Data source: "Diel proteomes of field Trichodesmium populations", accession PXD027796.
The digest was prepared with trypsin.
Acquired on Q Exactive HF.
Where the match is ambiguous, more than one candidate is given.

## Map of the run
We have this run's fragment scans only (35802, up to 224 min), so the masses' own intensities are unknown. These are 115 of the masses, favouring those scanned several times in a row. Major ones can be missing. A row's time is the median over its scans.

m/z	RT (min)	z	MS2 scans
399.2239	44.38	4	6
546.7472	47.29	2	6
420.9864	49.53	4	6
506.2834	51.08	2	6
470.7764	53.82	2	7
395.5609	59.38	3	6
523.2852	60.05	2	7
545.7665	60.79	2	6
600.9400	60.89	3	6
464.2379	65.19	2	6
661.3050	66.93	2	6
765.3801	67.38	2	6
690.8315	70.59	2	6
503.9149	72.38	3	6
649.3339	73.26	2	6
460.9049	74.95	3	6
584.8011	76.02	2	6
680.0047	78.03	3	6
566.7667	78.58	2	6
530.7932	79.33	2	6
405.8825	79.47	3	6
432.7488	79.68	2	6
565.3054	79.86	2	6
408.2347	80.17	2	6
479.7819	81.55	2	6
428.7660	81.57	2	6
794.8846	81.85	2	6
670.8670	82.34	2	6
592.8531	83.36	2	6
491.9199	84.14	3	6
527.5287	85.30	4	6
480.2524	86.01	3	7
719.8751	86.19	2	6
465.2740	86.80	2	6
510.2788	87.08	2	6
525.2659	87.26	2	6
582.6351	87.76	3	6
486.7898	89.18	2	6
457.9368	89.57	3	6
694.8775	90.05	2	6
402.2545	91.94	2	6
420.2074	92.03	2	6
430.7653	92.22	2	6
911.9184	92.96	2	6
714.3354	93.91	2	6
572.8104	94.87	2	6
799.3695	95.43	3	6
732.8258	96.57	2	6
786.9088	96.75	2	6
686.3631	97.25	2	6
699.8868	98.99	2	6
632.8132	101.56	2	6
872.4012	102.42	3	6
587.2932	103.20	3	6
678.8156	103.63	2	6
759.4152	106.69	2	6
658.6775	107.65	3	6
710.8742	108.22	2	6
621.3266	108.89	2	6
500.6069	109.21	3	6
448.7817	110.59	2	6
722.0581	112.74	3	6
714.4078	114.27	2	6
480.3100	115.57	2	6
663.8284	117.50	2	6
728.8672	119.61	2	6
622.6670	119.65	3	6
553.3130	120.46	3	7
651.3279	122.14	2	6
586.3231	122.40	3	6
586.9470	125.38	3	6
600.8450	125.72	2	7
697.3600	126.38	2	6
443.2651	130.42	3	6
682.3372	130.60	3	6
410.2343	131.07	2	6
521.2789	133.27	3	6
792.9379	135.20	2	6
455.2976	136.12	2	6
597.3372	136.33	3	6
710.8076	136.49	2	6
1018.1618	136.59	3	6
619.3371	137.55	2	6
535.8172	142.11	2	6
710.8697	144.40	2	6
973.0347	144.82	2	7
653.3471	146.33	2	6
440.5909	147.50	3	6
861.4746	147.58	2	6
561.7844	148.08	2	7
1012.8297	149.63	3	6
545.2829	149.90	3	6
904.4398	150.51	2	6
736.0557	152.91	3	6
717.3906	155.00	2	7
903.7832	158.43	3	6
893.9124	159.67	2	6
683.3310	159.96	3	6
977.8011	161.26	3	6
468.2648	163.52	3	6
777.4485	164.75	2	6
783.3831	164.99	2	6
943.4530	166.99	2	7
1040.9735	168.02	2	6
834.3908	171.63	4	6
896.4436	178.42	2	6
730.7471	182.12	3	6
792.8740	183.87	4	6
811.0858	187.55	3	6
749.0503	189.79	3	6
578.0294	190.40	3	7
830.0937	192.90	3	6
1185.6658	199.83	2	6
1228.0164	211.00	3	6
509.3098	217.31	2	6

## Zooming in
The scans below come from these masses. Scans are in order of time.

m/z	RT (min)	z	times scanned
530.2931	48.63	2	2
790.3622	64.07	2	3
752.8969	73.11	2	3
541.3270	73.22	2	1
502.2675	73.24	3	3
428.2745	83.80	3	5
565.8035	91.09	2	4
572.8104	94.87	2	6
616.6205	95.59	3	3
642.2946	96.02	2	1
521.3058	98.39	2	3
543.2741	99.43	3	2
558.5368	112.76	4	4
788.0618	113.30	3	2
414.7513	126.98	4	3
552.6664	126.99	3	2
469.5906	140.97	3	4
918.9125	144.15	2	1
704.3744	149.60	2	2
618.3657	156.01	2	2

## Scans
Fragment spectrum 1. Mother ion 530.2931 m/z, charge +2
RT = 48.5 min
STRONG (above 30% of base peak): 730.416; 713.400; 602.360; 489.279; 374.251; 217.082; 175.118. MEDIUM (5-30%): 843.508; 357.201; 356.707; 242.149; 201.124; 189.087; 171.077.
Suggested sequence: TDIQIDGK(+14.02)R (confidence 85%); else other (confidence 15%)
Identified fragments:
175.12,y(1)
374.25,y(3)
489.28,y(4)
602.36,y(5)
730.42,y(6)
843.51,y(7)
217.08,b(2)
713.40,y(6)-NH3
356.71,y(6)-H2O++
357.20,y(6)-NH3++
189.09,a(2)
242.15,IQ internal

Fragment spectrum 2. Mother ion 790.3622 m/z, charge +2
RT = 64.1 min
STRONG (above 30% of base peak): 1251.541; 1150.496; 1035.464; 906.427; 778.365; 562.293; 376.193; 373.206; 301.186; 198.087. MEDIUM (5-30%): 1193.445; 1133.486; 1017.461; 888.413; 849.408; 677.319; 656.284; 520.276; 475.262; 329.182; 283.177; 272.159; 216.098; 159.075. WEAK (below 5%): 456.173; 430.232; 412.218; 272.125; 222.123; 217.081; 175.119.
Suggested sequence: GTGLSEEGATDSVSNR (confidence 99%)
Identified fragments:
175.12,y(1)
376.19,y(3)
475.26,y(4)
562.29,y(5)
677.32,y(6)
778.37,y(7)
849.41,y(8)
906.43,y(9)
1035.46,y(10)
1251.54,y(12)
159.08,b(2)
216.10,b(3)
329.18,b(4)
888.41,y(9)-H2O
1017.46,y(10)-H2O
198.09,b(3)-H2O
656.28,b(7)-H2O
301.19,a(4)
217.08,SE internal
272.16,TGL internal

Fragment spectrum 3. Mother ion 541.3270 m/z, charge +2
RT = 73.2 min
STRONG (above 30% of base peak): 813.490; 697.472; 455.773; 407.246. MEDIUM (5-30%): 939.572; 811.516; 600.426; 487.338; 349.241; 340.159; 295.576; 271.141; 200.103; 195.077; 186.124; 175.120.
Suggested sequence: AAGANPIALKR (confidence 50%); else AAGANPIAIKR (confidence 50%)
Leucine and isoleucine cannot be told apart here.
Identified fragments for the leading candidate:
175.12,y(1)
487.34,y(4)
600.43,y(5)
697.47,y(6)
349.24,y(6)++
811.52,y(7)
939.57,y(9)
200.10,b(3)
271.14,b(4)

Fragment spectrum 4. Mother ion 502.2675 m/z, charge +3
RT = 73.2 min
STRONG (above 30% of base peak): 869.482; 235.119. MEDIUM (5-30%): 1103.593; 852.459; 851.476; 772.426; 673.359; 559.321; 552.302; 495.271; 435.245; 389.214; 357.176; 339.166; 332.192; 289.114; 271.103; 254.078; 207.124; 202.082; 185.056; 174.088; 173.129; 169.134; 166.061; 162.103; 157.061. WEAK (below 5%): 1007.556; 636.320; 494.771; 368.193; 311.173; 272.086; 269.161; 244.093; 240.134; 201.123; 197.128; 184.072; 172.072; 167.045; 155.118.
Suggested sequence: SNSIPHPINGVGGGAK (confidence 90%)
Identified fragments:
332.19,y(4)
389.21,y(5)
772.43,y(9)
869.48,y(10)
435.25,y(10)++
1103.59,y(12)
552.30,y(12)++
202.08,b(2)
289.11,b(3)
201.12,y(2)-NH3
852.46,y(10)-NH3
184.07,b(2)-H2O
185.06,b(2)-NH3
271.10,b(3)-H2O
272.09,b(3)-NH3
174.09,a(2)
172.07,NG internal
207.12,PH-CO internal
235.12,PH internal

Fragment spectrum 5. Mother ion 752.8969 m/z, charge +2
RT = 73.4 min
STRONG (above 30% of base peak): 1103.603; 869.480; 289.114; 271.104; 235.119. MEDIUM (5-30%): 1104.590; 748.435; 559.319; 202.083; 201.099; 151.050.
The same neutral mass as scan 4, in a different charge state and at about the same time. Recurring here: scan 4's b(2), b(3), y(10) and y(12).
Suggested sequence: SNSIPHPINGVGGGAK (confidence 90%)
Identified fragments:
869.48,y(10)
1103.60,y(12)
202.08,b(2)
289.11,b(3)
271.10,b(3)-H2O
235.12,PH internal

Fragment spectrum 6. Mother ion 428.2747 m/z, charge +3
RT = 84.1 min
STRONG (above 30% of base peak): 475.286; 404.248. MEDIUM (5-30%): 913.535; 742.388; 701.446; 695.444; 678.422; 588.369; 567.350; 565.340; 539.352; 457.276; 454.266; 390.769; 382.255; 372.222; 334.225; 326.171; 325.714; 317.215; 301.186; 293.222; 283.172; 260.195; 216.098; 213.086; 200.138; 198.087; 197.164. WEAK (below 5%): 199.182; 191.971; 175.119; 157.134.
Suggested sequence: KLKPDLIASGIK (confidence 99%)
Identified fragments:
260.20,y(2)
317.22,y(3)
404.25,y(4)
475.29,y(5)
588.37,y(6)
701.45,y(7)
913.54,y(9)
457.28,y(9)++
695.44,b(6)
565.34,b(5)-NH3
283.17,b(5)-NH3++
678.42,b(6)-NH3
198.09,ASG-H2O internal
213.09,PD internal
216.10,ASG internal
326.17,PDL internal
454.27,LKPD internal

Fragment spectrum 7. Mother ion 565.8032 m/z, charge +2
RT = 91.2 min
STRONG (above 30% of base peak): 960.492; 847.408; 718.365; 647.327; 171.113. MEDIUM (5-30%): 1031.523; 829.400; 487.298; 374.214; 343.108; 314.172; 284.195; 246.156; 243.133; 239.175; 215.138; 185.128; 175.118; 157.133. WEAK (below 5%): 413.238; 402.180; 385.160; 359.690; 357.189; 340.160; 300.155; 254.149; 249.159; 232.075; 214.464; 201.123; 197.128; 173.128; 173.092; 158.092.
Suggested sequence: VALEAC(+57.02)IQAR (confidence 99%)
Identified fragments:
175.12,y(1)
246.16,y(2)
374.21,y(3)
487.30,y(4)
647.33,y(5)
718.37,y(6)
359.69,y(6)++
847.41,y(7)
960.49,y(8)
1031.52,y(9)
171.11,b(2)
284.20,b(3)
413.24,b(4)
158.09,y(1)-NH3
357.19,y(3)-NH3
829.40,y(7)-H2O
157.13,AL-CO internal
185.13,AL internal
215.14,LE-CO internal
232.08,AC(+57.02) internal
243.13,LE internal
314.17,ALE internal
402.18,C(+57.02)IQ internal

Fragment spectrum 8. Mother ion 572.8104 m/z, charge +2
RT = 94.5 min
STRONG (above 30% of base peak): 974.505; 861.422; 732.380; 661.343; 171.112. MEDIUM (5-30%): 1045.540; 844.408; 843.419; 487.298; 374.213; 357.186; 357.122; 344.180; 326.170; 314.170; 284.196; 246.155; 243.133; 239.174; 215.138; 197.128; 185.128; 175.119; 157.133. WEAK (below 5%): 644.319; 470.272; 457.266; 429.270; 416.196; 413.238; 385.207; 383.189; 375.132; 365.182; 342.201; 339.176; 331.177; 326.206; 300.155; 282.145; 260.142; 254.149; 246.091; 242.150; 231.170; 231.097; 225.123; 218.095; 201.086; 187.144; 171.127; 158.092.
Against scan 7, this peptide measures about 14.01 Da heavier. Shared peaks include that scan's b(2), b(3), b(4), y(1), y(2), y(3) and y(4). Moved by the same mass: that scan's y(5) to 661.34, y(6) to 732.38, y(7) to 861.42, y(8) to 974.51, y(9) to 1045.54.
Suggested sequence: VALEAC(+71.04)IQAR (confidence 90%)
Identified fragments:
175.12,y(1)
246.16,y(2)
374.21,y(3)
487.30,y(4)
661.34,y(5)
331.18,y(5)++
732.38,y(6)
861.42,y(7)
974.51,y(8)
1045.54,y(9)
171.11,b(2)
284.20,b(3)
413.24,b(4)
158.09,y(1)-NH3
357.19,y(3)-NH3
470.27,y(4)-NH3
644.32,y(5)-NH3
843.42,y(7)-H2O
157.13,AL-CO internal
185.13,AL internal
201.09,EA internal
215.14,LE-CO internal
218.10,AC(+71.04)-CO internal
225.12,LE-H2O internal
242.15,IQ internal
243.13,LE internal
246.09,AC(+71.04) internal
314.17,ALE internal
357.12,EAC(+71.04)-H2O internal
375.13,EAC(+71.04) internal
385.21,ALEA internal
416.20,C(+71.04)IQ internal

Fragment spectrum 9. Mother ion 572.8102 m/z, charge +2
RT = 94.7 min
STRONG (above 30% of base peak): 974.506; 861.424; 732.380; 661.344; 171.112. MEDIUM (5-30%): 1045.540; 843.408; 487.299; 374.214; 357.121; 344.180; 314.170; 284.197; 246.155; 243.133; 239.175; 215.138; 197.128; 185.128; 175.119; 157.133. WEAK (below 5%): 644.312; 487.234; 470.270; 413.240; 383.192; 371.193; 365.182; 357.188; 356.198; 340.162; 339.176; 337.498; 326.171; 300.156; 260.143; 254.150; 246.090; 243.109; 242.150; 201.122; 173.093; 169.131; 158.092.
The same precursor as scan 8 and at about the same time. Shared peaks include that scan's y(2), y(3), y(4), y(5), y(6), y(7), y(8) and y(9).
Suggested sequence: VALEAC(+71.04)IQAR (confidence 90%)
Identified fragments:
175.12,y(1)
246.16,y(2)
374.21,y(3)
487.30,y(4)
661.34,y(5)
732.38,y(6)
861.42,y(7)
974.51,y(8)
1045.54,y(9)
171.11,b(2)
284.20,b(3)
413.24,b(4)
158.09,y(1)-NH3
357.19,y(3)-NH3
470.27,y(4)-NH3
644.31,y(5)-NH3
843.41,y(7)-H2O
157.13,AL-CO internal
185.13,AL internal
215.14,LE-CO internal
242.15,IQ internal
243.13,LE internal
246.09,AC(+71.04) internal
314.17,ALE internal
487.23,AC(+71.04)IQ internal

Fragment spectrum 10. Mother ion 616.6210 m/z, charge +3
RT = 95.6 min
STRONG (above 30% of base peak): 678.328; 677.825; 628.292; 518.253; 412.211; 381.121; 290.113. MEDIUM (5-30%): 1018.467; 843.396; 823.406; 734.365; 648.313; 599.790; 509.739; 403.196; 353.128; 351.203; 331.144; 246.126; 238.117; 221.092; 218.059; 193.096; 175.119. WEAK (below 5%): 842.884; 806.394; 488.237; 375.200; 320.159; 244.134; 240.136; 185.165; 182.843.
Suggested sequence: YGC(+57.02)IVGYPDGTYRGNR (confidence 99%)
Identified fragments:
175.12,y(1)
823.41,y(7)
412.21,y(7)++
518.25,y(9)++
599.79,y(10)++
628.29,y(11)++
677.83,y(12)++
734.37,y(13)++
842.88,y(15)++
221.09,b(2)
381.12,b(3)
648.31,y(5)-NH3
806.39,y(7)-NH3
1018.47,y(9)-NH3
509.74,y(9)-NH3++
193.10,a(2)
353.13,a(3)
218.06,GC(+57.02) internal
320.16,VGY internal
331.14,GC(+57.02)I internal
678.33,y(12)++ isotope

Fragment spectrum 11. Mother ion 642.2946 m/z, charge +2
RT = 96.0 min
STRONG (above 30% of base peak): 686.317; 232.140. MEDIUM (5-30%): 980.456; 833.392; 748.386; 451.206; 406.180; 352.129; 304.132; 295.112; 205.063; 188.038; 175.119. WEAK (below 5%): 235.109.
Suggested sequence: VGM(+15.99)FFPNQN(+0.98)GR (confidence 98%)
Identified fragments:
175.12,y(1)
232.14,y(2)
686.32,y(6)
833.39,y(7)
980.46,y(8)
304.13,b(3)
451.21,b(4)
205.06,GM(+15.99) internal
295.11,M(+15.99)F internal
352.13,GM(+15.99)F internal

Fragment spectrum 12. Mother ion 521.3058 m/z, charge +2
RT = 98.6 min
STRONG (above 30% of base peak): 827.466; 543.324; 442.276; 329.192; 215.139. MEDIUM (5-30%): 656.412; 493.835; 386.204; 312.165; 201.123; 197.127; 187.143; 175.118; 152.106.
Suggested sequence: LTGNITLPGR (confidence 99%)
Identified fragments:
175.12,y(1)
329.19,y(3)
442.28,y(4)
543.32,y(5)
656.41,y(6)
827.47,y(8)
215.14,b(2)
386.20,b(4)
312.17,y(3)-NH3
197.13,b(2)-H2O
187.14,a(2)

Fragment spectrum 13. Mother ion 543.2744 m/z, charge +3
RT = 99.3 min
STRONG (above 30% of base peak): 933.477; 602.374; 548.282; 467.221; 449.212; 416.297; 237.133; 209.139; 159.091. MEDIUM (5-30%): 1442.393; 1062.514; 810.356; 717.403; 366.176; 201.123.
Suggested sequence: HVETVEDTDWLRK (confidence 99%)
Identified fragments:
416.30,y(3)
602.37,y(4)
717.40,y(5)
933.48,y(7)
1062.51,y(8)
237.13,b(2)
366.18,b(3)
467.22,b(4)
810.36,b(7)
449.21,b(4)-H2O
548.28,b(5)-H2O
209.14,a(2)
201.12,TV internal
159.09,imm W

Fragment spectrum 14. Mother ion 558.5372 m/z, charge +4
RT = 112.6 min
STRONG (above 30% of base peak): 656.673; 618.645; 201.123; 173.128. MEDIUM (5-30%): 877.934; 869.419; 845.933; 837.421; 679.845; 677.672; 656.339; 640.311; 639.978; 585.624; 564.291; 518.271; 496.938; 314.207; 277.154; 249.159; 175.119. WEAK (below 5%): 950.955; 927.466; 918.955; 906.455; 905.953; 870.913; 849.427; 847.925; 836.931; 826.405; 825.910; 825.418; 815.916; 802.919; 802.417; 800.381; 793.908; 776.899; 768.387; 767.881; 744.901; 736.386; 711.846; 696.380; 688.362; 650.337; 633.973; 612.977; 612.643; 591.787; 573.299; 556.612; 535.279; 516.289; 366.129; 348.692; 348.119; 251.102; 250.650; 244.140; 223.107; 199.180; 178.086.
Suggested sequence: no confident match

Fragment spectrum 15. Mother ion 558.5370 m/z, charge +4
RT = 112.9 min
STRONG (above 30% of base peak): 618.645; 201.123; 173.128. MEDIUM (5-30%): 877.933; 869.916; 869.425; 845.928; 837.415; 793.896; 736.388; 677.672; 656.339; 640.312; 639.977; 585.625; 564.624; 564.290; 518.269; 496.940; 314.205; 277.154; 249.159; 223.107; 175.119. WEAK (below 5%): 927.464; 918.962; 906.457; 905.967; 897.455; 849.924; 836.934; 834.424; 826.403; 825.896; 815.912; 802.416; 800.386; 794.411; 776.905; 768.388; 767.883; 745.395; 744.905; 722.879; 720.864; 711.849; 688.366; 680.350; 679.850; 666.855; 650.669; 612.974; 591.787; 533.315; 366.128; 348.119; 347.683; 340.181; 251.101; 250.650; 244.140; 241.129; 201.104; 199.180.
Suggested sequence: unidentified

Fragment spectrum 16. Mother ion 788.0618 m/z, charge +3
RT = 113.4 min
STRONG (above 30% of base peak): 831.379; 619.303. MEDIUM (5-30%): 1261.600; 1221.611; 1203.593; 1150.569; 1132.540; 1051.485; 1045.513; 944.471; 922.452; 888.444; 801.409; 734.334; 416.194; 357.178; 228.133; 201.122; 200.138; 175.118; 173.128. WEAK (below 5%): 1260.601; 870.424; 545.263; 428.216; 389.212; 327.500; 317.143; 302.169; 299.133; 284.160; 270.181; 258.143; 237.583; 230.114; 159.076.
Suggested sequence: GTGKEQSISITGASTLPDTEVDR (confidence 99%)
Identified fragments:
175.12,y(1)
389.21,y(3)
619.30,y(5)
734.33,y(6)
831.38,y(7)
416.19,y(7)++
944.47,y(8)
1045.51,y(9)
1132.54,y(10)
1203.59,y(11)
1260.60,y(12)
159.08,b(2)
801.41,b(8)
888.44,b(9)
870.42,b(9)-H2O
173.13,SI-CO internal
201.12,SI internal
230.11,TGA internal
258.14,KE internal
284.16,SIT-H2O internal
302.17,SIT internal
317.14,TGAS internal

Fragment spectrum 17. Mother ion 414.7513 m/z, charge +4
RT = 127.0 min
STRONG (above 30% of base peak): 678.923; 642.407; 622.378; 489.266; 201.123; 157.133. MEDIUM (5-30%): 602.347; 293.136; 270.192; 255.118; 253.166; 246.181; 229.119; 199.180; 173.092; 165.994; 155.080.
Suggested sequence: VEAIIRPFKLDQVK (confidence 90%)
Identified fragments:
246.18,y(2)
489.27,y(4)
602.35,y(5)
622.38,y(10)++
678.92,y(11)++
229.12,b(2)
201.12,a(2)
270.19,IR internal

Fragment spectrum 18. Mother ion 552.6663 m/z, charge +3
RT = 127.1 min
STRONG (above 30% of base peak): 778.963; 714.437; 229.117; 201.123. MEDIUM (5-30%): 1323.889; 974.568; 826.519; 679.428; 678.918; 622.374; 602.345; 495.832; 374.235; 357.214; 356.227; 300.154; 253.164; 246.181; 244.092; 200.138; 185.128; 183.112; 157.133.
Same neutral mass as scan 17, in a different charge state and at about the same time. Recurring here: scan 17's b(2), y(2), y(5), y(10)++ and y(11)++.
Suggested sequence: VEAIIRPFKLDQVK (confidence 99%)
Identified fragments:
246.18,y(2)
374.24,y(3)
602.35,y(5)
974.57,y(8)
622.37,y(10)++
678.92,y(11)++
714.44,y(12)++
778.96,y(13)++
229.12,b(2)
300.15,b(3)
356.23,y(3)-H2O
357.21,y(3)-NH3
201.12,a(2)
157.13,AI-CO internal
185.13,AI internal
244.09,DQ internal

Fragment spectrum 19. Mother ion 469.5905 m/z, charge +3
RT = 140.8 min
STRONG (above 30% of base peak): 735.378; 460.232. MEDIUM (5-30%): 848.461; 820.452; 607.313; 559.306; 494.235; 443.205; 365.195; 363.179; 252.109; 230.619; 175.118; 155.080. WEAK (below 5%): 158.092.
Suggested sequence: HNIEIAGLVPGMR (confidence 99%)
Identified fragments:
175.12,y(1)
363.18,y(3)
460.23,y(4)
230.62,y(4)++
559.31,y(5)
252.11,b(2)
365.20,b(3)
494.24,b(4)
607.31,b(5)
735.38,b(7)
848.46,b(8)
158.09,y(1)-NH3
443.21,y(4)-NH3
155.08,PG internal

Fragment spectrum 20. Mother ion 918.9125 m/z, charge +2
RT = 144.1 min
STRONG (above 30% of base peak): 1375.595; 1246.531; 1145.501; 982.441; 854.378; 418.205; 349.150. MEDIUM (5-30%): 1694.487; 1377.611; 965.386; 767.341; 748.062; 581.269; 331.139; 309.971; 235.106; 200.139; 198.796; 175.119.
Suggested sequence: FSNLETYQSWYGGER (confidence 99%)
Identified fragments:
175.12,y(1)
418.21,y(4)
581.27,y(5)
767.34,y(6)
854.38,y(7)
982.44,y(8)
1145.50,y(9)
1246.53,y(10)
1375.60,y(11)
235.11,b(2)
349.15,b(3)
331.14,b(3)-H2O

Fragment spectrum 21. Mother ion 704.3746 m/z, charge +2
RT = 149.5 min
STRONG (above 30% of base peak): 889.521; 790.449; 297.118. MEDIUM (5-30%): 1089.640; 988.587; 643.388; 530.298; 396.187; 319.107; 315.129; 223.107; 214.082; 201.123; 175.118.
Suggested sequence: TGC(+57.02)TVVFLNQLR (confidence 99%)
Identified fragments:
175.12,y(1)
530.30,y(4)
643.39,y(5)
790.45,y(6)
889.52,y(7)
988.59,y(8)
1089.64,y(9)
319.11,b(3)
201.12,TV internal

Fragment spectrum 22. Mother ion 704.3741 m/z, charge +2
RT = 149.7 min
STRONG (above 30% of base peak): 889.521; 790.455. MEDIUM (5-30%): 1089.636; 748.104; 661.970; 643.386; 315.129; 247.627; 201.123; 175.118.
Same precursor as scan 21 and at about the same time. Shared peaks include scan 21's y(1), y(5), y(6), y(7) and y(9).
Suggested sequence: TGC(+57.02)TVVFLNQLR (confidence 90%)
Identified fragments:
175.12,y(1)
643.39,y(5)
790.46,y(6)
889.52,y(7)
1089.64,y(9)
201.12,TV internal

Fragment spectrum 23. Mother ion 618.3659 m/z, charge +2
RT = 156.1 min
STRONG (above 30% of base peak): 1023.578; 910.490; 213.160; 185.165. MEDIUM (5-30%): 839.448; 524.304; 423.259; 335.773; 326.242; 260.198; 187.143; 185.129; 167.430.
Suggested sequence: IVIASVETYLK (confidence 99%)
Identified fragments:
260.20,y(2)
423.26,y(3)
524.30,y(4)
839.45,y(7)
910.49,y(8)
1023.58,y(9)
213.16,b(2)
326.24,b(3)
185.17,a(2)
185.13,IA internal

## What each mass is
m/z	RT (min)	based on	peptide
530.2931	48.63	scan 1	TDIQIDGK(+14.02)R
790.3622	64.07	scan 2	GTGLSEEGATDSVSNR
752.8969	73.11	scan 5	SNSIPHPINGVGGGAK
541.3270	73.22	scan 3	AAGANPIALKR (I or L uncertain)
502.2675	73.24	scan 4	SNSIPHPINGVGGGAK
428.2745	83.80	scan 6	KLKPDLIASGIK
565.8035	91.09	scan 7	VALEAC(+57.02)IQAR
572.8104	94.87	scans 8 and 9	VALEAC(+71.04)IQAR
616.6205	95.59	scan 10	YGC(+57.02)IVGYPDGTYRGNR
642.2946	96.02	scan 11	VGM(+15.99)FFPNQN(+0.98)GR
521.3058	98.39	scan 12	LTGNITLPGR
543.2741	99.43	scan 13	HVETVEDTDWLRK
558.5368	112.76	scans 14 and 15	unknown
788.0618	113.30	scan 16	GTGKEQSISITGASTLPDTEVDR
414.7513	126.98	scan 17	VEAIIRPFKLDQVK
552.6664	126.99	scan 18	VEAIIRPFKLDQVK
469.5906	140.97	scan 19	HNIEIAGLVPGMR
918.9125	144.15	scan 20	FSNLETYQSWYGGER
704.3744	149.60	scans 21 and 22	TGC(+57.02)TVVFLNQLR
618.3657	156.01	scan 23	IVIASVETYLK